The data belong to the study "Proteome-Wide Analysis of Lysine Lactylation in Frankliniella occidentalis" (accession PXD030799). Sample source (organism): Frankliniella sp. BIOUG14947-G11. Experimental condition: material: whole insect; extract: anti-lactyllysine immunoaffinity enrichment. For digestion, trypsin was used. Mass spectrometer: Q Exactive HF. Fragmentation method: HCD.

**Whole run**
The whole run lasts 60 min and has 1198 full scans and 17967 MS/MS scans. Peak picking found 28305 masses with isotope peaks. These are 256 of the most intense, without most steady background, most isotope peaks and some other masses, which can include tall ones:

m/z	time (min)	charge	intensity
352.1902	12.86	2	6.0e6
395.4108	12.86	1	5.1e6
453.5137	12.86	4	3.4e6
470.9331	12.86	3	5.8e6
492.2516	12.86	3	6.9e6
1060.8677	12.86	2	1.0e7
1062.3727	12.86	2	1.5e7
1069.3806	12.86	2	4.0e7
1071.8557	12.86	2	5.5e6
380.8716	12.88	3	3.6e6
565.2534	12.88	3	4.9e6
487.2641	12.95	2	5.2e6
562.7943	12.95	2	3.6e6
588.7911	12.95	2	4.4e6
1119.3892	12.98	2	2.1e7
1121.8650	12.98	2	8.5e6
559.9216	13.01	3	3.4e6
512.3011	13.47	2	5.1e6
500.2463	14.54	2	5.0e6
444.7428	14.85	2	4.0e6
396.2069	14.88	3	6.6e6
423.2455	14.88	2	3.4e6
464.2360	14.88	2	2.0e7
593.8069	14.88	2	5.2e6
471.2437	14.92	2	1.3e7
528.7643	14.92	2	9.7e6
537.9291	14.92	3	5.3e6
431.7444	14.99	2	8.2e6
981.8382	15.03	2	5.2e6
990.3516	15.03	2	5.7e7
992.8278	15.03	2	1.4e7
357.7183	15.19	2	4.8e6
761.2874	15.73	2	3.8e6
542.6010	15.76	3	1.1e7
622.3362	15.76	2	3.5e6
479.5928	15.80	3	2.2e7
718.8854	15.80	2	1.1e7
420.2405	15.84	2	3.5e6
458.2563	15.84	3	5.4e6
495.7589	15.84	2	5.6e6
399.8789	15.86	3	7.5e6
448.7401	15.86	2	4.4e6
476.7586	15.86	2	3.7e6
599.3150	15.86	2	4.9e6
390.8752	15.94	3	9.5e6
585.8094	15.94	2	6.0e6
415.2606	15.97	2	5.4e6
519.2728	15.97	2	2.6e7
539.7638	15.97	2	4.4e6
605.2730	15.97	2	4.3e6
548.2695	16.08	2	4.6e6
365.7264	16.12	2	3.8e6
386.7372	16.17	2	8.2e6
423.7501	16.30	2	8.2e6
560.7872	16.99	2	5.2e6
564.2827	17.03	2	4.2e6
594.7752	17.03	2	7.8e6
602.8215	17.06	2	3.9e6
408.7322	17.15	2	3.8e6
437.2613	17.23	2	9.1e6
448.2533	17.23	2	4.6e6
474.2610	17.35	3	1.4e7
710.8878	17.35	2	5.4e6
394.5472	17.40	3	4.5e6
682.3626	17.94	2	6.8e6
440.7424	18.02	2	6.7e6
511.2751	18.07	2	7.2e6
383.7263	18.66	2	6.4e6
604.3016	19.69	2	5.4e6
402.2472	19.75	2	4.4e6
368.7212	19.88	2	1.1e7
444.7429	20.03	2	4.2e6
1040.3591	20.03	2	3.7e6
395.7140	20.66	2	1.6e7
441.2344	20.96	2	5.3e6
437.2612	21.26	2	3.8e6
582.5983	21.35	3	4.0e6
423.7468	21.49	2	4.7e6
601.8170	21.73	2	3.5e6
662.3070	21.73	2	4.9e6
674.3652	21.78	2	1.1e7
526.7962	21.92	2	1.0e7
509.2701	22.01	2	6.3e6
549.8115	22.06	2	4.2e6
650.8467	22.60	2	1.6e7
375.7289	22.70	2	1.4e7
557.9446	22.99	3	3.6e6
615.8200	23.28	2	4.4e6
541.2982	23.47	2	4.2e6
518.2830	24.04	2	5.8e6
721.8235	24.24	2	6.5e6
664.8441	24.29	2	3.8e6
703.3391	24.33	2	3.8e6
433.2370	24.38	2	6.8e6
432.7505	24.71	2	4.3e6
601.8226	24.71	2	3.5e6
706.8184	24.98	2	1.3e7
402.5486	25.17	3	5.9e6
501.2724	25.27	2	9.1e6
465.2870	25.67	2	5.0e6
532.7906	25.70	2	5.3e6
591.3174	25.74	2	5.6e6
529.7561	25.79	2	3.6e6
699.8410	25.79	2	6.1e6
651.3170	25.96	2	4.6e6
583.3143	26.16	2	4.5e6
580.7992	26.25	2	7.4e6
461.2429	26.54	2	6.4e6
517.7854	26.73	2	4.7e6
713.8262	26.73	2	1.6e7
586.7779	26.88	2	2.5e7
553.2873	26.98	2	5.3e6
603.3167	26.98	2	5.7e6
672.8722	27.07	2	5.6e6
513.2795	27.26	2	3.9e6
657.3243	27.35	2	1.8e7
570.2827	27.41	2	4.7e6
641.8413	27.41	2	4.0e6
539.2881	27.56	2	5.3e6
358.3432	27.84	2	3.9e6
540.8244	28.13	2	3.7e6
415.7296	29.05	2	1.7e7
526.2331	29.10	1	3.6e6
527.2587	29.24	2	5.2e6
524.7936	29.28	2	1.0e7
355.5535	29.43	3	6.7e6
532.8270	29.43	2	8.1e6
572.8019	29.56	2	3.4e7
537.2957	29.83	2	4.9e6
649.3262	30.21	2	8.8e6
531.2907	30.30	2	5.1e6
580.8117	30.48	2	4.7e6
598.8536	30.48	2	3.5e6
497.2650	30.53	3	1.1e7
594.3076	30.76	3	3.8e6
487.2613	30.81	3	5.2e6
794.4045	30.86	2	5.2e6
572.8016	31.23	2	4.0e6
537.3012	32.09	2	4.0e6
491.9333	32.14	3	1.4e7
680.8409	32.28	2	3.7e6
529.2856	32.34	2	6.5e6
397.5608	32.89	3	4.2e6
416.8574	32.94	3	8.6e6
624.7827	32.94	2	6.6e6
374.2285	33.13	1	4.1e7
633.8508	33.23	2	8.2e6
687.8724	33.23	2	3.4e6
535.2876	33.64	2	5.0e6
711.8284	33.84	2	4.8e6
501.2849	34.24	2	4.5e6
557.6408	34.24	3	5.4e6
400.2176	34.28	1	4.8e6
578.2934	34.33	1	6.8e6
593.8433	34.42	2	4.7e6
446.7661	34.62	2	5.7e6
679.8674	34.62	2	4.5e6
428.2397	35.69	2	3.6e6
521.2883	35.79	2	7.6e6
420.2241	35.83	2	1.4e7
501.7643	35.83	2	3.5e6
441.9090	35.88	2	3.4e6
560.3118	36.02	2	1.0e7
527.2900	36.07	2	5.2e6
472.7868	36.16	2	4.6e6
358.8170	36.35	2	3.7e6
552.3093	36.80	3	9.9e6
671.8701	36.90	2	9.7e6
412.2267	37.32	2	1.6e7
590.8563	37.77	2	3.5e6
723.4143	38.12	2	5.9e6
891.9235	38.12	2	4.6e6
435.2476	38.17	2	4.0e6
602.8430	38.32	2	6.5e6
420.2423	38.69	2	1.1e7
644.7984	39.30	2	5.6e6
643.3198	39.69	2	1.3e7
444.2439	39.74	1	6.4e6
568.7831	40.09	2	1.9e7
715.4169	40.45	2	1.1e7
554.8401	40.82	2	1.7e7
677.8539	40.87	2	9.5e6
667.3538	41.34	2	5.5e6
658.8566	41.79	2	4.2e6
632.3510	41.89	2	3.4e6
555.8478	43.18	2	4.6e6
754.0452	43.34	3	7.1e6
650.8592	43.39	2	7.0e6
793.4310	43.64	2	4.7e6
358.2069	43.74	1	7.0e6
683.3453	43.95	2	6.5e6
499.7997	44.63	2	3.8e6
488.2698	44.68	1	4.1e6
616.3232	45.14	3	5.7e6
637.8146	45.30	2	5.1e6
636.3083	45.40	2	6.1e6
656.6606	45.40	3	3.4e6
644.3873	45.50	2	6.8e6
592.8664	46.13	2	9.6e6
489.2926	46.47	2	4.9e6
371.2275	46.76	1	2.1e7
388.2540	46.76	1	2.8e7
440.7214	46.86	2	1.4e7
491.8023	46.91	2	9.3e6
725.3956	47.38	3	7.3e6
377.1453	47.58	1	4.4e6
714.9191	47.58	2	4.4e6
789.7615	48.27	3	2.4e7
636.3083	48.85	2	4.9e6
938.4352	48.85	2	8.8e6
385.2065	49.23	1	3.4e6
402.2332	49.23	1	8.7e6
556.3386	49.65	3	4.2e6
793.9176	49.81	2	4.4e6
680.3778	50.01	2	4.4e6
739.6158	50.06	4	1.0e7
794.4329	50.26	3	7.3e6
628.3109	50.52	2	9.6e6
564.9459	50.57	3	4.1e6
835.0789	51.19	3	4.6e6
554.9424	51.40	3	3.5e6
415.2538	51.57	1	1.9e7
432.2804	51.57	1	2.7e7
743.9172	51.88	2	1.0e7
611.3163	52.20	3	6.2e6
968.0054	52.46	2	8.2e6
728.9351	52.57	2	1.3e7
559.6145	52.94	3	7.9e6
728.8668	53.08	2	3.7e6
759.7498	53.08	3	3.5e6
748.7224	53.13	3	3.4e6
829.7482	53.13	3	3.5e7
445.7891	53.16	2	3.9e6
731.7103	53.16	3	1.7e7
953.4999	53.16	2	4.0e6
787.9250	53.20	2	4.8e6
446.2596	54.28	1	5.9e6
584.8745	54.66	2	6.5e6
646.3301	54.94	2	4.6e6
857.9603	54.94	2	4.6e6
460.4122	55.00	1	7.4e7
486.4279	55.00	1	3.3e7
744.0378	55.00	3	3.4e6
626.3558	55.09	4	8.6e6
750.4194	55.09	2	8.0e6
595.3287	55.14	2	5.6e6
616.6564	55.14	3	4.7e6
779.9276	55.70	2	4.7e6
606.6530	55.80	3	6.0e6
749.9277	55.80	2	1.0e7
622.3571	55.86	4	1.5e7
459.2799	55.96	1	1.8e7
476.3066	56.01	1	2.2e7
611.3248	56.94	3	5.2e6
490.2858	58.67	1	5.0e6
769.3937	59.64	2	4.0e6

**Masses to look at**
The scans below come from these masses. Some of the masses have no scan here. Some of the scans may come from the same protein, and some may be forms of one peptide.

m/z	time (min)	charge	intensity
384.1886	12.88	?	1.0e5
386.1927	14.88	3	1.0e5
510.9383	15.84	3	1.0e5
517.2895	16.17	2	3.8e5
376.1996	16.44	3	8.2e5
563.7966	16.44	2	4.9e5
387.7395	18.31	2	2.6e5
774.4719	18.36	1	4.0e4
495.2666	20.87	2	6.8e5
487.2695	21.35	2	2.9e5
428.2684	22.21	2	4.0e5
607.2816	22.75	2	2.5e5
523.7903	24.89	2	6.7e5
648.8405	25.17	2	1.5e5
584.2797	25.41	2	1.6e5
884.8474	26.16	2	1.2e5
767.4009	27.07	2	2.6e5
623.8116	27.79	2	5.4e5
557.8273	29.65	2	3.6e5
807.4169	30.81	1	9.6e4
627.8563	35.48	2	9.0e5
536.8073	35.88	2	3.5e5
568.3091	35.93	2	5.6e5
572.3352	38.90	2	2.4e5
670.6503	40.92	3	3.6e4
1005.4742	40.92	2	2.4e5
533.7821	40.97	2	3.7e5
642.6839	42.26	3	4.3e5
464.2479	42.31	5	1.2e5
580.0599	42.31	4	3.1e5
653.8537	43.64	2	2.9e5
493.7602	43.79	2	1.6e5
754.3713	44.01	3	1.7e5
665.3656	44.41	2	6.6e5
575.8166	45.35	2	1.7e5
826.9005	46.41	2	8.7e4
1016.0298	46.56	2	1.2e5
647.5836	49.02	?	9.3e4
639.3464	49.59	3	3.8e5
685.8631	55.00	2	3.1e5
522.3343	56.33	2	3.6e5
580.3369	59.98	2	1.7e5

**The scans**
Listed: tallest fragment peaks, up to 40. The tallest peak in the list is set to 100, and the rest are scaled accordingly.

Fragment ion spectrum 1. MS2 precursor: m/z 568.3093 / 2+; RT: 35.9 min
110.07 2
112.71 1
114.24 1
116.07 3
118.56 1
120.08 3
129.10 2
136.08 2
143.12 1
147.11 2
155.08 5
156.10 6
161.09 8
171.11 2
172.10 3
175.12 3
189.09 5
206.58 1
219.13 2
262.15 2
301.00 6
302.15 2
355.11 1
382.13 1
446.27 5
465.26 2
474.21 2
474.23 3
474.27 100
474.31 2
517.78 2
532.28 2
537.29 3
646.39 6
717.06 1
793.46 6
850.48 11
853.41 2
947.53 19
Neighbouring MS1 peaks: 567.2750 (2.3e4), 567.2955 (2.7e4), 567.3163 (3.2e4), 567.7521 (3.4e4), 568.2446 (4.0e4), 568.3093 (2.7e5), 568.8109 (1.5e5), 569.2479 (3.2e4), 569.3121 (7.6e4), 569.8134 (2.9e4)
Best hit: TSPGFK(lac)ALSR (90%)
Source protein: Sodium/potassium-transporting ATPase subunit alpha (LOC113207579, A0A9C6TUB3, Frankliniella occidentalis)
Labelled peaks: y1 = 175.12, y2 = 262.15, y4 = 446.27, y5 = 646.39, y6 = 793.46, y7 = 850.48, y8 = 947.53, y8^2 = 474.27, y9^2 = 517.78, b2 = 189.09, y8-18^2 = 465.26, a2 = 161.09, int(PG) = 155.08, int(PGF) = 302.15, imm F = 120.08

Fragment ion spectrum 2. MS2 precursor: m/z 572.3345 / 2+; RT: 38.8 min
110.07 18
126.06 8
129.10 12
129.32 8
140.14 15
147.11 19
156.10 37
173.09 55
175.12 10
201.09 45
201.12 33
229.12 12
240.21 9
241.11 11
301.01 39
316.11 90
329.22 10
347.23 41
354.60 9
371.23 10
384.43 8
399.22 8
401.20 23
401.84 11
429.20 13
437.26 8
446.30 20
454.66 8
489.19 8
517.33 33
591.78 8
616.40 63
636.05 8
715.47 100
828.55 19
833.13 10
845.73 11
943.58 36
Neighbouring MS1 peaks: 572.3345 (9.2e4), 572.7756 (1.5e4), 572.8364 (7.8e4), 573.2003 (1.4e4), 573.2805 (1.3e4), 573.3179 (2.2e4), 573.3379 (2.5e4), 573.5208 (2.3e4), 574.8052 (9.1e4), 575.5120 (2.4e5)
Best hit: AEDIVVAVK(lac)K (90%)
Source protein: Pyruvate dehydrogenase E1 component subunit beta (LOC113204862, A0A9C6TPB0, Frankliniella occidentalis)
Labelled peaks: y1 = 147.11, y2 = 347.23, y3 = 446.30, y4 = 517.33, y5 = 616.40, y6 = 715.47, y7 = 828.55, y8 = 943.58, b2 = 201.09, b3 = 316.11, b4 = 429.20, y1-18 = 129.10, y2-18 = 329.22, a2 = 173.09, a4 = 401.20, int(DI-28) = 201.12, int(DI) = 229.12, int(AVK(lac)) = 371.23

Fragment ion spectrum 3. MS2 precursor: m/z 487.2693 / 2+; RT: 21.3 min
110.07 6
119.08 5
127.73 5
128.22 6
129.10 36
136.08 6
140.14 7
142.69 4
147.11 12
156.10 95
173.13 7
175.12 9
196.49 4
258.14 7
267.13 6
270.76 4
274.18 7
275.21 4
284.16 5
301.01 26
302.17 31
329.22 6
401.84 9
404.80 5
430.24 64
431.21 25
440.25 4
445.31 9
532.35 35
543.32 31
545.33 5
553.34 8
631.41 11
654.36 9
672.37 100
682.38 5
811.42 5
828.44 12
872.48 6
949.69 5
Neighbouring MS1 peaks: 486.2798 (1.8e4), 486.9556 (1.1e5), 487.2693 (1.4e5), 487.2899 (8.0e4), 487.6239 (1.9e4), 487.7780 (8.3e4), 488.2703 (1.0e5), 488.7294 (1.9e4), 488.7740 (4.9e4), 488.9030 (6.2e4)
Best hit: TK(lac)EIPASR (90%)
Source protein: a variant or close relative of Twitchin (KUF71_024894, A0AAE1LUM4, Frankliniella fusca)
Labelled peaks: y1 = 175.12, y4 = 430.24, y5 = 543.32, y6 = 672.37, y7 = 872.48, b2 = 302.17, b3 = 431.21, y6-18 = 654.36, b2-18 = 284.16, a2 = 274.18

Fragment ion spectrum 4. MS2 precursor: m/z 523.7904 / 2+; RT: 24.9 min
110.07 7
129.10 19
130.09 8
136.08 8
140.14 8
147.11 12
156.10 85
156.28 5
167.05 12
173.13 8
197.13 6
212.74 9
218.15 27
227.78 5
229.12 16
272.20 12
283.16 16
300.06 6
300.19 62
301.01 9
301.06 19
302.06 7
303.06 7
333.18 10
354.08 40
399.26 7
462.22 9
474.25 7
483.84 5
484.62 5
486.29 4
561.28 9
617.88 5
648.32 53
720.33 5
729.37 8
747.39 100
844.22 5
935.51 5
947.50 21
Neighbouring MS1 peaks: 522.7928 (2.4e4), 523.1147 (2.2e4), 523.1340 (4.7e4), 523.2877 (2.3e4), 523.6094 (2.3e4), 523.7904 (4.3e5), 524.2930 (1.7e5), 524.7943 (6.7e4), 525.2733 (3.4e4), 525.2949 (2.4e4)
Best hit: VK(lac)VSVEDAK (90%)
Source protein: Dihydrolipoyl dehydrogenase (LOC113213499, A0A9C6WWR8, Frankliniella occidentalis)
Labelled peaks: y1 = 147.11, y2 = 218.15, y3 = 333.18, y4 = 462.22, y5 = 561.28, y6 = 648.32, y7 = 747.39, y8 = 947.50, y8^2 = 474.25, b2 = 300.19, b3 = 399.26, b4 = 486.29, y1-18 = 129.10, y1-17 = 130.09, y7-18 = 729.37, b2-17 = 283.16, a2 = 272.20, int(VE) = 229.12

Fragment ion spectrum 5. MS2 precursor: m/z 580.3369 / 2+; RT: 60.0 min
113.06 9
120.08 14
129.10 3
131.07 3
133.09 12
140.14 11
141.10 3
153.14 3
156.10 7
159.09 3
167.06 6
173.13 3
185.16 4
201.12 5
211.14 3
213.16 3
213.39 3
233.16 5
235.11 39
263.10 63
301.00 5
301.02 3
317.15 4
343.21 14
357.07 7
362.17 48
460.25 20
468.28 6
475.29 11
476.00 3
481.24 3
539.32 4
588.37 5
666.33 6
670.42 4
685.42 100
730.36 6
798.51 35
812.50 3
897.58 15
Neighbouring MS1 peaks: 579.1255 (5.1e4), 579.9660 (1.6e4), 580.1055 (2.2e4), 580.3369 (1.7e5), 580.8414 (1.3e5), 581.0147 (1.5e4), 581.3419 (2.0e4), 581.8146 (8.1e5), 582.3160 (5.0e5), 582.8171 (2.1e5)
Best hit: DFVLPIGK(lac)AK (75%); else DFVLPIGKAK(lac) (15%)
Source protein: Pyruvate dehydrogenase E1 component subunit beta (LOC113204862, A0A9C6TPB0, Frankliniella occidentalis)
Labelled peaks (first sequence): y4 = 475.29, y5 = 588.37, y6 = 685.42, y6^2 = 343.21, y7 = 798.51, y8 = 897.58, b2 = 263.10, b3 = 362.17, y1-18 = 129.10, y2-17 = 201.12, a2 = 235.11, int(VL-28) = 185.16, int(LP) = 211.14, int(VL) = 213.16, int(PIGK(lac)) = 468.28, int(PIGK(lac)A) = 539.32, imm F = 120.08

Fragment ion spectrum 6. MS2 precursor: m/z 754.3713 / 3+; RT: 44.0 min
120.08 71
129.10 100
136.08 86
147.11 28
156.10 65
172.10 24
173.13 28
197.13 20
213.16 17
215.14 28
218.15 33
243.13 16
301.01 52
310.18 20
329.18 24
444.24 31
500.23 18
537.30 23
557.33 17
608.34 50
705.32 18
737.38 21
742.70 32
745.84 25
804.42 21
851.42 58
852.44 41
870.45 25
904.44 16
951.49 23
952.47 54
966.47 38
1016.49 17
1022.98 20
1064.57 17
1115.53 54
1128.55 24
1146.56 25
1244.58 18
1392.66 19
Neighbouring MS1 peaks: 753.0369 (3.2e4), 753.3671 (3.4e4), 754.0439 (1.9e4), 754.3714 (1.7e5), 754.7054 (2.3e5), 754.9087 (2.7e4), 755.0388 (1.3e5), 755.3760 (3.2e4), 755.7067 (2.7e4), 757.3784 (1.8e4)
Best hit: EIKPSK(lac)DFEYTNEANIYK (80%); else EIK(lac)PSKDFEYTNEANIYK (5%)
Source protein: a variant or close relative of Twitchin (KUF71_024894, A0AAE1LUM4, Frankliniella fusca)
Labelled peaks (first sequence): y1 = 147.11, y2 = 310.18, y4 = 537.30, y5 = 608.34, y6 = 737.38, y7 = 851.42, y8 = 952.47, y9 = 1115.53, y10 = 1244.58, b2 = 243.13, b7 = 870.45, b9 = 1146.56, y1-18 = 129.10, b7-18 = 852.44, b9-18 = 1128.55, b11-18 = 1392.66, a2 = 215.14, int(PSK(lac)D) = 500.23, imm F = 120.08, imm Y = 136.08

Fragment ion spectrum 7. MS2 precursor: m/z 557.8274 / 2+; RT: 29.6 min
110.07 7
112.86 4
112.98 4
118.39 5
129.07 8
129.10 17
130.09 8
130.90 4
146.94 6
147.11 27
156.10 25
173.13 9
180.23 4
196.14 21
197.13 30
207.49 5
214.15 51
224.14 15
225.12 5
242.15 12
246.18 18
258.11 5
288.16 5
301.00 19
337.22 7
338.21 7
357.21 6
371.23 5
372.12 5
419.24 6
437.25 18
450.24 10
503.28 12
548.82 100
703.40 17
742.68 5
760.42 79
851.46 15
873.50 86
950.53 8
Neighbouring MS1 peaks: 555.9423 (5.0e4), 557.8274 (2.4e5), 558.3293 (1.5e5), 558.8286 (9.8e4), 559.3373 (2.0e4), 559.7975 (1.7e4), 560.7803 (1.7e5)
Best hit: QILGK(lac)QEVK (90%)
Source protein: Large ribosomal subunit protein uL6 (LOC113208369, A0A6J1SP72, Frankliniella occidentalis)
Labelled peaks: y1 = 147.11, y2 = 246.18, y4 = 503.28, y5 = 703.40, y6 = 760.42, y7 = 873.50, y7^2 = 437.25, b2 = 242.15, y1-18 = 129.10, y1-17 = 130.09, y3-18 = 357.21, b2-18 = 224.14, b2-17 = 225.12, b3-18 = 337.22, b3-17 = 338.21, b7-18 = 851.46, b8-18 = 950.53, a2 = 214.15, prec-18^2 = 548.82, int(QE) = 258.11, int(LGK(lac)) = 371.23

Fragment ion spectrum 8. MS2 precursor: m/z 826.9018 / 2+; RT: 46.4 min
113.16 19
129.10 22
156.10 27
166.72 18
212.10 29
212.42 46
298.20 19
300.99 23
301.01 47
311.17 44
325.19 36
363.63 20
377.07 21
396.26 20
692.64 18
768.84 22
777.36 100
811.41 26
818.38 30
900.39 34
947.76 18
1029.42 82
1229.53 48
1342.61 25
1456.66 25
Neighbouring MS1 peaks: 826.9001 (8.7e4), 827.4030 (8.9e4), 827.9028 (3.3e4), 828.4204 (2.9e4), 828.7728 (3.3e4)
Best hit: VPNLK(lac)EGDDYQFR (90%)
Source protein: a variant or close relative of Twitchin (KUF71_024894, A0AAE1LUM4, Frankliniella fusca)
Labelled peaks: y7 = 900.39, y8 = 1029.42, y9 = 1229.53, y10 = 1342.61, y11 = 1456.66, y12^2 = 777.36, b3 = 311.17, y12-17^2 = 768.84, prec-17^2 = 818.38, int(PN) = 212.10, int(PNL) = 325.19

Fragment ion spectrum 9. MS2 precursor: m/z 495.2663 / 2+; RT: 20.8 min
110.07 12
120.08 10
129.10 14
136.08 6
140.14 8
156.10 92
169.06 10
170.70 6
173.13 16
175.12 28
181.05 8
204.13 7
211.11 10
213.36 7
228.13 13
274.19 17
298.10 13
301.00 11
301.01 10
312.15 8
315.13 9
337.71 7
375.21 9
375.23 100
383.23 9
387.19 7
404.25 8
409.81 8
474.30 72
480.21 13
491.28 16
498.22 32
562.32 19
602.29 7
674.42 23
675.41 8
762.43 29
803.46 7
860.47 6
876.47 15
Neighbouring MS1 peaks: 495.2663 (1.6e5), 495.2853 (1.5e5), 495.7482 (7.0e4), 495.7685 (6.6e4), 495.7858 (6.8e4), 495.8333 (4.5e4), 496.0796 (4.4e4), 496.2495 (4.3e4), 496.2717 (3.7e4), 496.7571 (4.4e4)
Best hit: EGEK(lac)VTVR (90%)
Source protein: Sodium/potassium-transporting ATPase subunit alpha (LOC113207579, A0A9C6TUB3, Frankliniella occidentalis)
Labelled peaks: y1 = 175.12, y2 = 274.19, y3 = 375.23, y4 = 474.30, y5 = 674.42, y5^2 = 337.71, y6 = 803.46, y7 = 860.47, b2-18 = 169.06, b3-18 = 298.10, b4-18 = 498.22, int(GEK(lac)) = 387.19

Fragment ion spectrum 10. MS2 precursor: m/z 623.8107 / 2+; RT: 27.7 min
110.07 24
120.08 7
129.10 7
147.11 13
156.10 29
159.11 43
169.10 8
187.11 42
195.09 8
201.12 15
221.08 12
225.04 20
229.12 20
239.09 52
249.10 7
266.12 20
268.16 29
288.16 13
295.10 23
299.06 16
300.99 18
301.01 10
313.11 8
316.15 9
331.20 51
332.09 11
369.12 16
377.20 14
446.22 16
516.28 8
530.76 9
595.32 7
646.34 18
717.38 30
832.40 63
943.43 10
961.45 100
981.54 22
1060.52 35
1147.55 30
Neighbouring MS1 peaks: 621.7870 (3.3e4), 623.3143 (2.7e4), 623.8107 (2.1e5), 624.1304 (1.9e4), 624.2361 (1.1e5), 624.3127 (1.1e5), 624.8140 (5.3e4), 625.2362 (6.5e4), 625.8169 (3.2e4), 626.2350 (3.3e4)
Best hit: VSVEDAK(lac)DPSK (90%)
Source protein: Dihydrolipoyl dehydrogenase (LOC113213499, A0A9C6WWR8, Frankliniella occidentalis)
Labelled peaks: y1 = 147.11, y3 = 331.20, y4 = 446.22, y5 = 646.34, y6 = 717.38, y7 = 832.40, y8 = 961.45, y9 = 1060.52, y9^2 = 530.76, y10 = 1147.55, b2 = 187.11, y1-18 = 129.10, y8-18 = 943.43, b2-18 = 169.10, b3-18 = 268.16, a2 = 159.11, int(VE-28) = 201.12, int(VE) = 229.12, int(K(lac)D-28) = 288.16, int(K(lac)D) = 316.15

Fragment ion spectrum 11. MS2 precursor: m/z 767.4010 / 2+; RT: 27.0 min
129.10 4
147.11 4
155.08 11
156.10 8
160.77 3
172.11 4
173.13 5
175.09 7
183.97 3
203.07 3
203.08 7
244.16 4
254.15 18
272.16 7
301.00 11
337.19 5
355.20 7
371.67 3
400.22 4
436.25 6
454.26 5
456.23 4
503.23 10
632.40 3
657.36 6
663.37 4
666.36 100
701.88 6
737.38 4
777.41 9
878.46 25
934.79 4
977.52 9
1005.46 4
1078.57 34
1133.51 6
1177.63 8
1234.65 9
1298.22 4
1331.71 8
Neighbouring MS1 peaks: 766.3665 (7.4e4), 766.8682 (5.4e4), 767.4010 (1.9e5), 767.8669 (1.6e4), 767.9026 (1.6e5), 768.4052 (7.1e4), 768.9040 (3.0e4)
Best hit: MAPGVTVTNSTK(lac)QK (80%)
Source protein: Large ribosomal subunit protein uL6 (LOC113208369, A0A6J1SP72, Frankliniella occidentalis), if the peptide is right
Labelled peaks: y1 = 147.11, y5 = 663.37, y6 = 777.41, y7 = 878.46, y8 = 977.52, y9 = 1078.57, y10 = 1177.63, y11 = 1234.65, y12 = 1331.71, y12^2 = 666.36, y13^2 = 701.88, b2 = 203.08, b5 = 456.23, y1-18 = 129.10, y12-18^2 = 657.36, a2 = 175.09, int(PG) = 155.08, int(PGV) = 254.15, int(PGVT) = 355.20, int(PGVTV) = 454.26

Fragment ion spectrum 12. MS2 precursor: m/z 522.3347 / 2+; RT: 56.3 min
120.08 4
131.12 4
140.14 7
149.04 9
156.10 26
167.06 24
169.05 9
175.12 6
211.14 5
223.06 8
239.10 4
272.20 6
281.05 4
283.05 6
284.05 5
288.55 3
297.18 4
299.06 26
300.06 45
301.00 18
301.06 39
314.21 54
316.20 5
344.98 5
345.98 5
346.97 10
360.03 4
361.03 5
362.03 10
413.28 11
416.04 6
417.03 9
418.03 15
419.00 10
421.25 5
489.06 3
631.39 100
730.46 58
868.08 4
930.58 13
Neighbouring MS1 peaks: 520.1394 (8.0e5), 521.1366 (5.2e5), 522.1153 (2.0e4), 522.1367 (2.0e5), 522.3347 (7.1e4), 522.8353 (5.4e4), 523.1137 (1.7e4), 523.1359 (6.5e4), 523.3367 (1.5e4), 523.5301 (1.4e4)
Best hit: IK(lac)VPIVFR (75%)
Source protein: Pyruvate dehydrogenase E1 component subunit beta (LOC113204862, A0A9C6TPB0, Frankliniella occidentalis), if the peptide is right
Labelled peaks: y1 = 175.12, y3 = 421.25, y5 = 631.39, y5^2 = 316.20, y6 = 730.46, y7 = 930.58, b2 = 314.21, b3 = 413.28, b2-17 = 297.18, int(PI) = 211.14, imm F = 120.08

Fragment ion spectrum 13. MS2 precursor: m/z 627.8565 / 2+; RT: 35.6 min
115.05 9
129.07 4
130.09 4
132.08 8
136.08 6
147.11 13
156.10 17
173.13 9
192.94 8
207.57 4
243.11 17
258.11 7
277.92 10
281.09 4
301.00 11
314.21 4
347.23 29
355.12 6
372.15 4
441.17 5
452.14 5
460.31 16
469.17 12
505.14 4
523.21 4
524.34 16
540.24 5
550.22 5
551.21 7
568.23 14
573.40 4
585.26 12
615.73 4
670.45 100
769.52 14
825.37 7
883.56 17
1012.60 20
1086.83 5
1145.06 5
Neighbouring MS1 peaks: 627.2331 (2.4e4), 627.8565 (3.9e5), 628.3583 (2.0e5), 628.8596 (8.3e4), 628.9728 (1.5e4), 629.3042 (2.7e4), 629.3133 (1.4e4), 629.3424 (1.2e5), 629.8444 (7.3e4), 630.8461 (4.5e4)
Best hit: GGQENVPILK(lac)K (90%)
Source protein: Sodium/potassium-transporting ATPase subunit alpha (LOC113207579, A0A9C6TUB3, Frankliniella occidentalis)
Labelled peaks: y1 = 147.11, y2 = 347.23, y3 = 460.31, y4 = 573.40, y5 = 670.45, y6 = 769.52, y7 = 883.56, y8 = 1012.60, b2 = 115.05, b3 = 243.11, b4 = 372.15, b6 = 585.26, y1-17 = 130.09, b4-17 = 355.12, b5-17 = 469.17, b6-17 = 568.23, int(QE) = 258.11, int(LK(lac)) = 314.21, int(PILK(lac)) = 524.34

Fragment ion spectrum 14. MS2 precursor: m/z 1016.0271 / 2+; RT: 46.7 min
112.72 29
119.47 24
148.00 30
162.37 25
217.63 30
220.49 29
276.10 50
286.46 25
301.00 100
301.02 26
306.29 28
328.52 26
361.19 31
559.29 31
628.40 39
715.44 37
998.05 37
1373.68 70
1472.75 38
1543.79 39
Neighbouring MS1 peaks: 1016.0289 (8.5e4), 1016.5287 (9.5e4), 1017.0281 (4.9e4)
Best hit: M(ox)GAIVAVTGDGVNDSPALK(lac)K (25%); else M(ox)GAIVAVTGDGVNDSPALKK(lac) (10%)
Source protein: Sodium/potassium-transporting ATPase subunit alpha (LOC113207579, A0A9C6TUB3, Frankliniella occidentalis), if the peptide is right
Labelled peaks (first sequence): y5 = 628.40, y6 = 715.44, y13 = 1373.68, y14 = 1472.75, y15 = 1543.79, b3 = 276.10, b6 = 559.29

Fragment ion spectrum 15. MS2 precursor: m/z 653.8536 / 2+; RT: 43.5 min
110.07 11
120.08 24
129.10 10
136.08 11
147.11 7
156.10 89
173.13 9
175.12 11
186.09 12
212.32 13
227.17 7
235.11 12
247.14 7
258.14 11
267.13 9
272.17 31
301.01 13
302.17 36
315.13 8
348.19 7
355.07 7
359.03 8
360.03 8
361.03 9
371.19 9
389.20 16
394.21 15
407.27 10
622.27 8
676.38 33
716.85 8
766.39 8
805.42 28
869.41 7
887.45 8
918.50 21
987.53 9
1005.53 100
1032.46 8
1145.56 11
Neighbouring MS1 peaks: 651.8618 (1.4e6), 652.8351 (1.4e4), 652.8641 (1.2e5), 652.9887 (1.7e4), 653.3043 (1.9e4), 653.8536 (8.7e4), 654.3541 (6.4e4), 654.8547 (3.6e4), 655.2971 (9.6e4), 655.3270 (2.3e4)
Best hit: TK(lac)SLEGYAIPR (90%)
Source protein: Pyruvate dehydrogenase E1 component subunit beta (LOC113204862, A0A9C6TPB0, Frankliniella occidentalis)
Labelled peaks: y1 = 175.12, y2 = 272.17, y6 = 676.38, y7 = 805.42, y8 = 918.50, y9 = 1005.53, b2 = 302.17, b3 = 389.20, y7-18^2 = 394.21, y9-18 = 987.53, b3-18 = 371.19, int(YA) = 235.11, int(YAI) = 348.19, imm Y = 136.08

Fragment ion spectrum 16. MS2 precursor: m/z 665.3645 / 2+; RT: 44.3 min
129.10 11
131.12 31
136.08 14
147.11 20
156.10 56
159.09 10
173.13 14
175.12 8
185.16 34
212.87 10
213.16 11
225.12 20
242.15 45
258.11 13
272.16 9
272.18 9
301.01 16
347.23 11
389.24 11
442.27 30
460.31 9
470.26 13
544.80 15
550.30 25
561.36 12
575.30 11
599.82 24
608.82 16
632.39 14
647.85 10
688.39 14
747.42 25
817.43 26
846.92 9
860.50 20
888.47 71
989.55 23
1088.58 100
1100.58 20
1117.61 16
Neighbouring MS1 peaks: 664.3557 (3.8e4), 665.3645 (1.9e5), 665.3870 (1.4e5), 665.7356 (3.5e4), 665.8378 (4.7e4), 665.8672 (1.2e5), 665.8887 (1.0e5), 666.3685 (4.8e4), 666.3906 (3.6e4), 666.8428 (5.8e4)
Best hit: LQK(lac)AELADLEK (90%)
Source protein: ATP synthase F(0) complex subunit e, mitochondrial (LOC113203720, A0A6J1S548, Frankliniella occidentalis)
Labelled peaks: y1 = 147.11, y3 = 389.24, y5 = 575.30, y6 = 688.39, y7 = 817.43, y8 = 888.47, y9 = 1088.58, y9^2 = 544.80, y10^2 = 608.82, b2 = 242.15, b3 = 442.27, y1-18 = 129.10, y10-18^2 = 599.82, b2-17 = 225.12, int(K(lac)A) = 272.16

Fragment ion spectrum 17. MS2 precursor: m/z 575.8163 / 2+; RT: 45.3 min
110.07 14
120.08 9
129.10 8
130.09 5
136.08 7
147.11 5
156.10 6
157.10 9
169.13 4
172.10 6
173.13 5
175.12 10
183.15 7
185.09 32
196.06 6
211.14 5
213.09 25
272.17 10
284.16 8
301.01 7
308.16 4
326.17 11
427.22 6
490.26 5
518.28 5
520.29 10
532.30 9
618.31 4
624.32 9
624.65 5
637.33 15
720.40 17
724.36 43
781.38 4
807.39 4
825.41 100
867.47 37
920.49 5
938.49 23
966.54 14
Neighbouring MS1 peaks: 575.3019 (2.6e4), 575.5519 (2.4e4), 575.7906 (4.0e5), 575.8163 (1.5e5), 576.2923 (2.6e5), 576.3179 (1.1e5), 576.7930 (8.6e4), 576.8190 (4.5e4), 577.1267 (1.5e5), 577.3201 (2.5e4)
Best hit: SPVFK(lac)TFPR (90%)
Source protein: Twitchin (KUF71_024894, A0AAE1LUM4, Frankliniella fusca)
Labelled peaks: y1 = 175.12, y2 = 272.17, y4 = 520.29, y5 = 720.40, y6 = 867.47, y7 = 966.54, y8^2 = 532.30, b2 = 185.09, b3 = 284.16, a2 = 157.10, imm F = 120.08

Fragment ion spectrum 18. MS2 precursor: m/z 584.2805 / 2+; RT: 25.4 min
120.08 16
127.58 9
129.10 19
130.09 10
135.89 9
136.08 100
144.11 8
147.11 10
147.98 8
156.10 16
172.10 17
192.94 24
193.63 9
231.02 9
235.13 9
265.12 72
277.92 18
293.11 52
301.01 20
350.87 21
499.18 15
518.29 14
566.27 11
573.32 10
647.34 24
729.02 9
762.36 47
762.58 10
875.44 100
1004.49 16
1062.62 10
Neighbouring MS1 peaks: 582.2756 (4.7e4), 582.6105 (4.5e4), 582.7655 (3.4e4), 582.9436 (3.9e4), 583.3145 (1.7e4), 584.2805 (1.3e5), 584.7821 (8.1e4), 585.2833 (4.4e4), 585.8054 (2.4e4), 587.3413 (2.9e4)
Best hit: YELDENGK(lac)K (90%)
Source protein: Twitchin (KUF71_024894, A0AAE1LUM4, Frankliniella fusca)
Labelled peaks: y1 = 147.11, y4 = 518.29, y5 = 647.34, y6 = 762.36, y7 = 875.44, y8 = 1004.49, b2 = 293.11, y1-18 = 129.10, y1-17 = 130.09, a2 = 265.12, imm Y = 136.08

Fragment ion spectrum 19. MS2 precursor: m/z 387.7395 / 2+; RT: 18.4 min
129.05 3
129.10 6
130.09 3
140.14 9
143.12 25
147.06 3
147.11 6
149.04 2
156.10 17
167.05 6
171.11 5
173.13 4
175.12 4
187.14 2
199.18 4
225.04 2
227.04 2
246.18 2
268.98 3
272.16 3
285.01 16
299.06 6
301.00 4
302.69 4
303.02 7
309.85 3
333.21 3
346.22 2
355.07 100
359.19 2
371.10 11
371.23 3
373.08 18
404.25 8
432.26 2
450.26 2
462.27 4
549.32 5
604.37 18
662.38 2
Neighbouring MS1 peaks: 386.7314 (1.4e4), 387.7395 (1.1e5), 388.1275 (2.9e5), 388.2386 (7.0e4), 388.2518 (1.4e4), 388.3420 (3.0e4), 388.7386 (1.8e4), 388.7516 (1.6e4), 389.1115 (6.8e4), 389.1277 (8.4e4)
Best hit: GLK(lac)ASVK (90%)
Source protein: Large ribosomal subunit protein uL6 (LOC113208369, A0A6J1SP72, Frankliniella occidentalis)
Labelled peaks: y1 = 147.11, y2 = 246.18, y3 = 333.21, y4 = 404.25, y5 = 604.37, y5^2 = 302.69, b2 = 171.11, b3 = 371.23, y1-18 = 129.10, y1-17 = 130.09, a2 = 143.12, int(K(lac)AS) = 359.19

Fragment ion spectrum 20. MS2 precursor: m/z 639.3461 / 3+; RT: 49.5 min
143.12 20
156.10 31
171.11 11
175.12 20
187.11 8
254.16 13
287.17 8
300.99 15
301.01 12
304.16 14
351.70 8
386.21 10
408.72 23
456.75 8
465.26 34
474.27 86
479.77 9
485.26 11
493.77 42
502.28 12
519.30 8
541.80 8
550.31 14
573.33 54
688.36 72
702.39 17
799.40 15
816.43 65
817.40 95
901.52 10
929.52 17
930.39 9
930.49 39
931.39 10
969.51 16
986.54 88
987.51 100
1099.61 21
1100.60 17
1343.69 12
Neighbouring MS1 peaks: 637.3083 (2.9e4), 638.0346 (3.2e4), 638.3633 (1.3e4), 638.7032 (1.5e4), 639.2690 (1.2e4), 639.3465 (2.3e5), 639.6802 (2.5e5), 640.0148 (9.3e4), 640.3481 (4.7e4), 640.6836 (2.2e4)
Best hit: RPFTK(lac)NLGLEDVGIER (90%)
Source protein: Dihydrolipoyl dehydrogenase (LOC113213499, A0A9C6WWR8, Frankliniella occidentalis)
Labelled peaks: y1 = 175.12, y2 = 304.16, y4 = 474.27, y5 = 573.33, y5^2 = 287.17, y6 = 688.36, y7 = 817.40, y8 = 930.49, y9 = 987.51, y10 = 1100.60, b2 = 254.16, b4 = 502.28, b5 = 702.39, b5^2 = 351.70, b6 = 816.43, b6^2 = 408.72, b7 = 929.52, b7^2 = 465.26, b8 = 986.54, b8^2 = 493.77, b9 = 1099.61, b9^2 = 550.31, b11 = 1343.69, b7-17^2 = 456.75, b8-17 = 969.51, b8-17^2 = 485.26, b9-17^2 = 541.80, a7 = 901.52, int(LG-28) = 143.12, int(LG) = 171.11

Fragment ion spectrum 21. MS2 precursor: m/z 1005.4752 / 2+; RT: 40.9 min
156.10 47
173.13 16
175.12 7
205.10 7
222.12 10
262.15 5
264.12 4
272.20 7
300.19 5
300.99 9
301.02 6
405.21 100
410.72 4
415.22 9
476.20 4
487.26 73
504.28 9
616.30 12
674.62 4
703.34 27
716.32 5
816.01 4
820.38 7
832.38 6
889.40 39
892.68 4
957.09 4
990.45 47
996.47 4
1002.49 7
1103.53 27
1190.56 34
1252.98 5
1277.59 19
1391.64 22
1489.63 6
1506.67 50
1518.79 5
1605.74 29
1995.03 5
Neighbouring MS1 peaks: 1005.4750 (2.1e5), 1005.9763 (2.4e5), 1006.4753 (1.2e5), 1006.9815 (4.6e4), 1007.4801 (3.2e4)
Best hit: GFK(lac)VDNSSLTGESEPQSR (90%)
Source protein: Sodium/potassium-transporting ATPase subunit alpha (LOC113207579, A0A9C6TUB3, Frankliniella occidentalis)
Labelled peaks: y1 = 175.12, y2 = 262.15, y4 = 487.26, y5 = 616.30, y6 = 703.34, y7 = 832.38, y8 = 889.40, y9 = 990.45, y10 = 1103.53, y11 = 1190.56, y12 = 1277.59, y13 = 1391.64, y14 = 1506.67, y15 = 1605.74, b2 = 205.10, b3 = 405.21, b4 = 504.28, b7 = 820.38, y14-17 = 1489.63, b6-17 = 716.32, b9-18 = 1002.49, prec-18^2 = 996.47, int(K(lac)V-28) = 272.20, int(K(lac)V) = 300.19, int(K(lac)VD) = 415.22

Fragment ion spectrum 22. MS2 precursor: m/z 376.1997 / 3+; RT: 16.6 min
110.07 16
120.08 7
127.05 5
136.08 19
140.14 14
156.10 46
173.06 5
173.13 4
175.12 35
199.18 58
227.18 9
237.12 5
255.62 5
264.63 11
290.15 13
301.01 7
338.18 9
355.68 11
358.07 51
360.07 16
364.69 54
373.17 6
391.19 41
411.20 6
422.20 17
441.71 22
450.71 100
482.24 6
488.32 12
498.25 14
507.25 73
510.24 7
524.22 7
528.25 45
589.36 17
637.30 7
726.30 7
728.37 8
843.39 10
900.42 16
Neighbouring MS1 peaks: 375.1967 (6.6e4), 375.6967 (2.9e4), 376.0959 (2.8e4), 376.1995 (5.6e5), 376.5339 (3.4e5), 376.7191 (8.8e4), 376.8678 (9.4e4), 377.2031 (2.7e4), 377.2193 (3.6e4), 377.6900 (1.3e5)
Best hit: ILGDK(lac)HTDR (90%)
Source protein: Dihydrolipoyl dehydrogenase (LOC113213499, A0A9C6WWR8, Frankliniella occidentalis)
Labelled peaks: y1 = 175.12, y2 = 290.15, y3 = 391.19, y4 = 528.25, y4^2 = 264.63, y5 = 728.37, y5^2 = 364.69, y6 = 843.39, y6^2 = 422.20, y7 = 900.42, y7^2 = 450.71, y8^2 = 507.25, b2 = 227.18, y4-18 = 510.24, y4-18^2 = 255.62, y5-18^2 = 355.68, y7-18^2 = 441.71, y8-18^2 = 498.25, a2 = 199.18, int(GD) = 173.06, int(K(lac)H) = 338.18, int(GDK(lac)) = 373.17, imm H = 110.07

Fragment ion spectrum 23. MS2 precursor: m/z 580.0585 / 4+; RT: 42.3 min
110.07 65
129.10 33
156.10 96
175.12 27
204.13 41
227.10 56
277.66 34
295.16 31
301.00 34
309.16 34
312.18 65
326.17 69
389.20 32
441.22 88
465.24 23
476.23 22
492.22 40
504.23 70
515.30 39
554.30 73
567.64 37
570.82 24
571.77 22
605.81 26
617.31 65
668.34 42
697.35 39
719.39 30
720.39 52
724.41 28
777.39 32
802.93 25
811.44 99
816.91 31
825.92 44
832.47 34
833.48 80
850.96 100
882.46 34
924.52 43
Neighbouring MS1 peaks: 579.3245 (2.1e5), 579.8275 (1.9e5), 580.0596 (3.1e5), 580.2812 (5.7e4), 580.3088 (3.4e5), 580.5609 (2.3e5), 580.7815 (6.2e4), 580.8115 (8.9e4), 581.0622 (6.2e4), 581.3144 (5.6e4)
Best hit: ASHAHIPDLNHK(lac)ISGLIEHR (85%)
Source protein: a variant or close relative of Twitchin (KUF71_024894, A0AAE1LUM4, Frankliniella fusca)
Labelled peaks: y1 = 175.12, y2 = 312.18, y3 = 441.22, y4 = 554.30, y4^2 = 277.66, y6 = 724.41, y7 = 811.44, y8 = 924.52, y14^2 = 850.96, y14^3 = 567.64, y18^3 = 720.39, b5 = 504.23, b6 = 617.31, b6^2 = 309.16, b12^2 = 697.35, b12^3 = 465.24, b15^2 = 825.92, b16^2 = 882.46, b15-18^2 = 816.91, a5 = 476.23, int(IPD) = 326.17, int(PDLNHK(lac)) = 777.39, imm H = 110.07

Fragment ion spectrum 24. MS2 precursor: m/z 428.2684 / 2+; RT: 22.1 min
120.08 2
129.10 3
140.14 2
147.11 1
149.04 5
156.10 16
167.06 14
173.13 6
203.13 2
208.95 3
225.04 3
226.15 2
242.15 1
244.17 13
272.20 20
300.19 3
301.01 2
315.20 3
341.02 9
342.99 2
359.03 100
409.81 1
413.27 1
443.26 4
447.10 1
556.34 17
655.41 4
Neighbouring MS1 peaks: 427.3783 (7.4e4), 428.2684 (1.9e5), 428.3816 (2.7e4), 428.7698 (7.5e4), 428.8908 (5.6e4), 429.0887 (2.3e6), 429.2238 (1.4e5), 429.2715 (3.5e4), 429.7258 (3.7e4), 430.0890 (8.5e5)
Best hit: K(lac)VLGAAPK (90%)
Source protein: Pyruvate dehydrogenase E1 component subunit beta (LOC113204862, A0A9C6TPB0, Frankliniella occidentalis)
Labelled peaks: y1 = 147.11, y2 = 244.17, y3 = 315.20, y5 = 443.26, y6 = 556.34, y7 = 655.41, b2 = 300.19, b3 = 413.27, y1-18 = 129.10, y2-18 = 226.15, a1 = 173.13, a2 = 272.20, int(LGA) = 242.15

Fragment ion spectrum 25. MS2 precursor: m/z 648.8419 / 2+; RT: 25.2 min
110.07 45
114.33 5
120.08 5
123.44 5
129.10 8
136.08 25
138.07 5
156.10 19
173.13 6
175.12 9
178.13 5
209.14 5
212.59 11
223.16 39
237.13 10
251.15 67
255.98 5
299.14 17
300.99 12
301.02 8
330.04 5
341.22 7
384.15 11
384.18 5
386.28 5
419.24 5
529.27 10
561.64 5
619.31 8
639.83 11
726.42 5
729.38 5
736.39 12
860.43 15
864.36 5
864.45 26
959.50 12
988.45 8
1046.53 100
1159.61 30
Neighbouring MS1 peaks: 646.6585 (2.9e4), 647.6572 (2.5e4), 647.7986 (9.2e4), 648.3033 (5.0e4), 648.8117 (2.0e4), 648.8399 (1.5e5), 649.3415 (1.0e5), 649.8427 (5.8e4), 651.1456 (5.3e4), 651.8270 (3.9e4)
Best hit: HLSVMK(lac)GAPER (90%)
Source protein: Sodium/potassium-transporting ATPase subunit alpha (LOC113207579, A0A9C6TUB3, Frankliniella occidentalis)
Labelled peaks: y1 = 175.12, y5 = 529.27, y6 = 729.38, y7 = 860.43, y8 = 959.50, y9 = 1046.53, y10 = 1159.61, b2 = 251.15, y3-17 = 384.18, b4-18 = 419.24, a2 = 223.16, prec-18^2 = 639.83, imm H = 110.07

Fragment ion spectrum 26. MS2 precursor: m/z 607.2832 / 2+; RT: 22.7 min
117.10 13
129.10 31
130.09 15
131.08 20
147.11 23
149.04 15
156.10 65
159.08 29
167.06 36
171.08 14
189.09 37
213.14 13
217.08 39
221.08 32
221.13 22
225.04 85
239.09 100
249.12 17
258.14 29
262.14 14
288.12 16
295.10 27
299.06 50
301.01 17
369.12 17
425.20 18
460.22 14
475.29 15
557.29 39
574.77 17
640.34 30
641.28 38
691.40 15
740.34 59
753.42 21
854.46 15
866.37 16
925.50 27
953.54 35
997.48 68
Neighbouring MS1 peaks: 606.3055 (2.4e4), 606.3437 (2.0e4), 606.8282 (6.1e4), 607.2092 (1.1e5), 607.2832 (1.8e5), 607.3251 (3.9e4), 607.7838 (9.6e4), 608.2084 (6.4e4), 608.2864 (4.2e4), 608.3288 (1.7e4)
Best hit: SEGK(lac)VTDYDK (90%)
Source protein: Twitchin (KUF71_024894, A0AAE1LUM4, Frankliniella fusca)
Labelled peaks: y1 = 147.11, y2 = 262.14, y3 = 425.20, y5 = 641.28, y6 = 740.34, y8 = 997.48, b2 = 217.08, y1-18 = 129.10, y1-17 = 130.09, a2 = 189.09

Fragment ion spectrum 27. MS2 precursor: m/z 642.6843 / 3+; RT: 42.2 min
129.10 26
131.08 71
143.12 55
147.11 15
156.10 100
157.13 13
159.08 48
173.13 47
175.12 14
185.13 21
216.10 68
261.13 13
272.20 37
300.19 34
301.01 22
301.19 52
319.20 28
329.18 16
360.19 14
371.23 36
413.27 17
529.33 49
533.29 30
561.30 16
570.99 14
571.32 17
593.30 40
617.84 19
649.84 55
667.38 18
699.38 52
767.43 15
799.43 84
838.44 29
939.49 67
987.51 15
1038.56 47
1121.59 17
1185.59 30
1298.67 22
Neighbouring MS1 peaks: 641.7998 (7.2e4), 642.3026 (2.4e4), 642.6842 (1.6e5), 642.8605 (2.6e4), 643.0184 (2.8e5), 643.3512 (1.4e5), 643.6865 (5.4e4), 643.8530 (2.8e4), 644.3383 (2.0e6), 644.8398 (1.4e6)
Best hit: SAGIK(lac)VIM(ox)VTGDHPITAK (90%)
Source protein: Sodium/potassium-transporting ATPase subunit alpha (LOC113207579, A0A9C6TUB3, Frankliniella occidentalis)
Labelled peaks: y1 = 147.11, y3 = 319.20, y5 = 529.33, y8 = 838.44, y9 = 939.49, y10 = 1038.56, y11 = 1185.59, y11^2 = 593.30, y12 = 1298.67, y12^2 = 649.84, y13^2 = 699.38, y14^2 = 799.43, y15^3 = 570.99, b2 = 159.08, b3 = 216.10, b4 = 329.18, b7^2 = 371.23, y1-18 = 129.10, y3-18 = 301.19, y11-64 = 1121.59, y11-64^2 = 561.30, y12-64^2 = 617.84, y13-64^2 = 667.38, y14-64^2 = 767.43, a2 = 131.08, int(IM(ox)) = 261.13, int(K(lac)V-28) = 272.20, int(K(lac)V) = 300.19, int(VIM(ox)) = 360.19, int(IK(lac)V) = 413.27, y15^3+i = 571.32

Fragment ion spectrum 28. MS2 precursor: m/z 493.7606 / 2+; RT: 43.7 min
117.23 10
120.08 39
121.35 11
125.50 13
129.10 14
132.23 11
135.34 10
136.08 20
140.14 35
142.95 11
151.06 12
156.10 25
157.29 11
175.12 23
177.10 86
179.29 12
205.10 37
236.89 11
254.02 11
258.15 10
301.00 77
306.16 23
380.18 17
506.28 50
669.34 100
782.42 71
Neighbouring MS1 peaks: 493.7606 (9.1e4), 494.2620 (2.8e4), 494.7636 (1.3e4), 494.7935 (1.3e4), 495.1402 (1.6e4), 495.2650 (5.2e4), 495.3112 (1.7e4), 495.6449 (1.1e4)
Best hit: GFLYK(lac)MR (90%)
Source protein: Large ribosomal subunit protein uL6 (LOC113208369, A0A6J1SP72, Frankliniella occidentalis)
Labelled peaks: y1 = 175.12, y2 = 306.16, y3 = 506.28, y4 = 669.34, y5 = 782.42, b2 = 205.10, a2 = 177.10, imm F = 120.08, imm Y = 136.08

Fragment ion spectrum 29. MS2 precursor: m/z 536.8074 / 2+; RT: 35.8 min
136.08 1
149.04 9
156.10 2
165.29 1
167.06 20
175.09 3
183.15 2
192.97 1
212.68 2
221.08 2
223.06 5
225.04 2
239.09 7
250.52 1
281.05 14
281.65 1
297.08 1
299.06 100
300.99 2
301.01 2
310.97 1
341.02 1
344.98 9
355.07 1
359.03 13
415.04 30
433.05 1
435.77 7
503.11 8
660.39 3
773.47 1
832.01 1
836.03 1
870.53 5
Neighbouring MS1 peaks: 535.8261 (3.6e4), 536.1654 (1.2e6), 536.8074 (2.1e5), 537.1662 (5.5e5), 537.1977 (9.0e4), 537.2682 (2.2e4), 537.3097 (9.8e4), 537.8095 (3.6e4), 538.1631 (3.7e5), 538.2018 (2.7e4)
Best hit: MAPILKAEK(lac) (30%); else MAPILK(lac)AEK (10%)
Source protein: ATP synthase F(0) complex subunit e, mitochondrial (LOC113203720, A0A6J1S548, Frankliniella occidentalis), if the peptide is right
Labelled peaks (first sequence): y5 = 660.39, y6 = 773.47, y7 = 870.53, y7^2 = 435.77, a2 = 175.09

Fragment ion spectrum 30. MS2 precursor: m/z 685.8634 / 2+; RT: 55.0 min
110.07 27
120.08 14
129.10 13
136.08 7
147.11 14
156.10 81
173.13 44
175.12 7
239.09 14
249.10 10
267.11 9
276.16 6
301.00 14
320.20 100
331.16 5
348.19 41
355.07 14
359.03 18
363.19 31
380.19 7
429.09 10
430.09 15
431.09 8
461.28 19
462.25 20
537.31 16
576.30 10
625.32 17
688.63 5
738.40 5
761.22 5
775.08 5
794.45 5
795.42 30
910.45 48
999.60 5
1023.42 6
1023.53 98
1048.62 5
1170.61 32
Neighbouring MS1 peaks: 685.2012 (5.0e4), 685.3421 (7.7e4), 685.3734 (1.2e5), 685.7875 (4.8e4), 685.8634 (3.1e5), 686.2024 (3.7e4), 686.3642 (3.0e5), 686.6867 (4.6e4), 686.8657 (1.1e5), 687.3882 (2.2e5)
Best hit: K(lac)FLDGLYVSEK (90%)
Source protein: Large ribosomal subunit protein uL6 (LOC113208369, A0A6J1SP72, Frankliniella occidentalis)
Labelled peaks: y1 = 147.11, y2 = 276.16, y3 = 363.19, y4 = 462.25, y5 = 625.32, y6 = 738.40, y7 = 795.42, y8 = 910.45, y9 = 1023.53, y10 = 1170.61, b2 = 348.19, b3 = 461.28, b4 = 576.30, y1-18 = 129.10, b2-17 = 331.16, a1 = 173.13, a2 = 320.20, imm F = 120.08, imm Y = 136.08

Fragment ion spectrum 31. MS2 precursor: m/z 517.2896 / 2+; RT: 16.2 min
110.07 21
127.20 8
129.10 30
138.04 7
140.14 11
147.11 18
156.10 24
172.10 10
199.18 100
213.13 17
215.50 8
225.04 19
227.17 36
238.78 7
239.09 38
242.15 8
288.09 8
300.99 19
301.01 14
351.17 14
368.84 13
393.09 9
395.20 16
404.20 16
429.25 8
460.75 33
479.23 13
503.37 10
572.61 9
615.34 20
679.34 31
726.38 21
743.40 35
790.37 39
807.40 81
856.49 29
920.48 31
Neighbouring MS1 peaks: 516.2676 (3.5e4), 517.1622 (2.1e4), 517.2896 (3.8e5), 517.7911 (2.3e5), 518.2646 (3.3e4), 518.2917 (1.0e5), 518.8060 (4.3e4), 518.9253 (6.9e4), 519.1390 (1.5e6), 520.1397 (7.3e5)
Best hit: ILQK(lac)QGM(ox)K (90%)
Source protein: Dihydrolipoyl dehydrogenase (LOC113213499, A0A9C6WWR8, Frankliniella occidentalis)
Labelled peaks: y1 = 147.11, y3 = 351.17, y4 = 479.23, y5 = 679.34, y6 = 807.40, y6^2 = 404.20, y7 = 920.48, y7^2 = 460.75, b2 = 227.17, y1-18 = 129.10, y5-64 = 615.34, y6-64 = 743.40, y6-17 = 790.37, y7-64 = 856.49, a2 = 199.18, int(LQ) = 242.15

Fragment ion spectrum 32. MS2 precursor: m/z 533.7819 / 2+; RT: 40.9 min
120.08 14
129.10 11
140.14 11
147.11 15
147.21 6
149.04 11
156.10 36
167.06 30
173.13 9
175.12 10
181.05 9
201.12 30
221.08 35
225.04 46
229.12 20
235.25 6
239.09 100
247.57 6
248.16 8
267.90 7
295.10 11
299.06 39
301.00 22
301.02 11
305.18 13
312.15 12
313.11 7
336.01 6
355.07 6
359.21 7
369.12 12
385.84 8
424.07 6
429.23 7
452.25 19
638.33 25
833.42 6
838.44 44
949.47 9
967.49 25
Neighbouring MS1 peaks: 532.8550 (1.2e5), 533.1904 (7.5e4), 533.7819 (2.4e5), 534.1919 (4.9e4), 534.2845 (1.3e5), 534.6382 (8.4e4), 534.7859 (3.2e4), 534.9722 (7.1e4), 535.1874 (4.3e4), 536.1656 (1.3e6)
Best hit: VEK(lac)WFGTK (90%)
Source protein: Large ribosomal subunit protein uL6 (LOC113208369, A0A6J1SP72, Frankliniella occidentalis)
Labelled peaks: y1 = 147.11, y2 = 248.16, y3 = 305.18, y4 = 452.25, y5 = 638.33, y6 = 838.44, y7 = 967.49, b2 = 229.12, b3 = 429.23, y1-18 = 129.10, y7-18 = 949.47, a2 = 201.12, imm F = 120.08

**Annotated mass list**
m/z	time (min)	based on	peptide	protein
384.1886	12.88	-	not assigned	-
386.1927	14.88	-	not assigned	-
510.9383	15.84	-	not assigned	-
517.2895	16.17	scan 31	ILQK(lac)QGM(ox)K	Dihydrolipoyl dehydrogenase (A0A9C6WWR8)
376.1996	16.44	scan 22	ILGDK(lac)HTDR	Dihydrolipoyl dehydrogenase (A0A9C6WWR8)
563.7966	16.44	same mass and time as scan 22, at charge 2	ILGDK(lac)HTDR	Dihydrolipoyl dehydrogenase (A0A9C6WWR8)
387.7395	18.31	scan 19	GLK(lac)ASVK	Large ribosomal subunit protein uL6 (A0A6J1SP72)
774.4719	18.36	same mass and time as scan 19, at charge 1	GLK(lac)ASVK	Large ribosomal subunit protein uL6 (A0A6J1SP72)
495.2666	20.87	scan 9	EGEK(lac)VTVR	Sodium/potassium-transporting ATPase subunit alpha (A0A9C6TUB3)
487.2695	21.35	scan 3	TK(lac)EIPASR	a variant or close relative of Twitchin (A0AAE1LUM4)
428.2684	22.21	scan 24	K(lac)VLGAAPK	Pyruvate dehydrogenase E1 component subunit beta (A0A9C6TPB0)
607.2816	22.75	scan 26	SEGK(lac)VTDYDK	Twitchin (A0AAE1LUM4)
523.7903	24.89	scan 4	VK(lac)VSVEDAK	Dihydrolipoyl dehydrogenase (A0A9C6WWR8)
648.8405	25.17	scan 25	HLSVMK(lac)GAPER	Sodium/potassium-transporting ATPase subunit alpha (A0A9C6TUB3)
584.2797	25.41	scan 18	YELDENGK(lac)K	Twitchin (A0AAE1LUM4)
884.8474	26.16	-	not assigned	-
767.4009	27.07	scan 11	MAPGVTVTNSTK(lac)QK (uncertain)	Large ribosomal subunit protein uL6 (A0A6J1SP72), if the peptide is right
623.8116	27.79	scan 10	VSVEDAK(lac)DPSK	Dihydrolipoyl dehydrogenase (A0A9C6WWR8)
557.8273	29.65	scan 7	QILGK(lac)QEVK	Large ribosomal subunit protein uL6 (A0A6J1SP72)
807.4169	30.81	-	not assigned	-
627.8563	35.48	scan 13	GGQENVPILK(lac)K	Sodium/potassium-transporting ATPase subunit alpha (A0A9C6TUB3)
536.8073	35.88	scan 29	MAPILKAEK(lac) (only a guess)	ATP synthase F(0) complex subunit e, mitochondrial (A0A6J1S548), if the peptide is right
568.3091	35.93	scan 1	TSPGFK(lac)ALSR	Sodium/potassium-transporting ATPase subunit alpha (A0A9C6TUB3)
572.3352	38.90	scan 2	AEDIVVAVK(lac)K	Pyruvate dehydrogenase E1 component subunit beta (A0A9C6TPB0)
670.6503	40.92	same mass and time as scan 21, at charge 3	GFK(lac)VDNSSLTGESEPQSR	Sodium/potassium-transporting ATPase subunit alpha (A0A9C6TUB3)
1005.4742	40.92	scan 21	GFK(lac)VDNSSLTGESEPQSR	Sodium/potassium-transporting ATPase subunit alpha (A0A9C6TUB3)
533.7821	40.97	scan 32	VEK(lac)WFGTK	Large ribosomal subunit protein uL6 (A0A6J1SP72)
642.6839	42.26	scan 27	SAGIK(lac)VIM(ox)VTGDHPITAK	Sodium/potassium-transporting ATPase subunit alpha (A0A9C6TUB3)
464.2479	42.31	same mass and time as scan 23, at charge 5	ASHAHIPDLNHK(lac)ISGLIEHR	a variant or close relative of Twitchin (A0AAE1LUM4)
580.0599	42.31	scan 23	ASHAHIPDLNHK(lac)ISGLIEHR	a variant or close relative of Twitchin (A0AAE1LUM4)
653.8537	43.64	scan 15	TK(lac)SLEGYAIPR	Pyruvate dehydrogenase E1 component subunit beta (A0A9C6TPB0)
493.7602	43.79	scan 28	GFLYK(lac)MR	Large ribosomal subunit protein uL6 (A0A6J1SP72)
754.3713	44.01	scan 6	EIKPSK(lac)DFEYTNEANIYK (site uncertain)	a variant or close relative of Twitchin (A0AAE1LUM4)
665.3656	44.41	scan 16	LQK(lac)AELADLEK	ATP synthase F(0) complex subunit e, mitochondrial (A0A6J1S548)
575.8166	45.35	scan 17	SPVFK(lac)TFPR	Twitchin (A0AAE1LUM4)
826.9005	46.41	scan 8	VPNLK(lac)EGDDYQFR	a variant or close relative of Twitchin (A0AAE1LUM4)
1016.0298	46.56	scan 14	M(ox)GAIVAVTGDGVNDSPALK(lac)K (only a guess)	Sodium/potassium-transporting ATPase subunit alpha (A0A9C6TUB3), if the peptide is right
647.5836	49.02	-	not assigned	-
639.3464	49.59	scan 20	RPFTK(lac)NLGLEDVGIER	Dihydrolipoyl dehydrogenase (A0A9C6WWR8)
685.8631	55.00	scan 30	K(lac)FLDGLYVSEK	Large ribosomal subunit protein uL6 (A0A6J1SP72)
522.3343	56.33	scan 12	IK(lac)VPIVFR (uncertain)	Pyruvate dehydrogenase E1 component subunit beta (A0A9C6TPB0), if the peptide is right
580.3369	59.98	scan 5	DFVLPIGK(lac)AK (site uncertain)	Pyruvate dehydrogenase E1 component subunit beta (A0A9C6TPB0)

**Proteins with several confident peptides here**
- Scans 1, 9, 13, 21, 25 and 27: 6 peptides of Sodium/potassium-transporting ATPase subunit alpha (LOC113207579, A0A9C6TUB3, Frankliniella occidentalis). These scans cover residues 189-196, 225-242, 429-438, 450-460, 518-528 and 623-640 of its 1038 residues. Scan 14 may belong here too.
- Scans 2, 5, 15 and 24: 4 peptides of Pyruvate dehydrogenase E1 component subunit beta (LOC113204862, A0A9C6TPB0, Frankliniella occidentalis). These scans cover residues 227-236 and 342-369 of its 369 residues. Scan 12 may belong here too.
- Scans 3, 6, 8, 17, 18, 23 and 26: 7 peptides of Twitchin (KUF71_024894, A0AAE1LUM4, Frankliniella fusca) or of its close relatives.
- Scans 4, 10, 20, 22 and 31: 5 peptides of Dihydrolipoyl dehydrogenase (LOC113213499, A0A9C6WWR8, Frankliniella occidentalis). These scans cover residues 263-270, 287-299, 315-330 and 440-448 of its 508 residues.
- Scans 7, 19, 28, 30 and 32: 5 peptides of Large ribosomal subunit protein uL6 (LOC113208369, A0A6J1SP72, Frankliniella occidentalis). These scans cover residues 3-11, 15-21, 55-62, 85-91 and 172-182 of its 189 residues. Scan 11 may belong here too.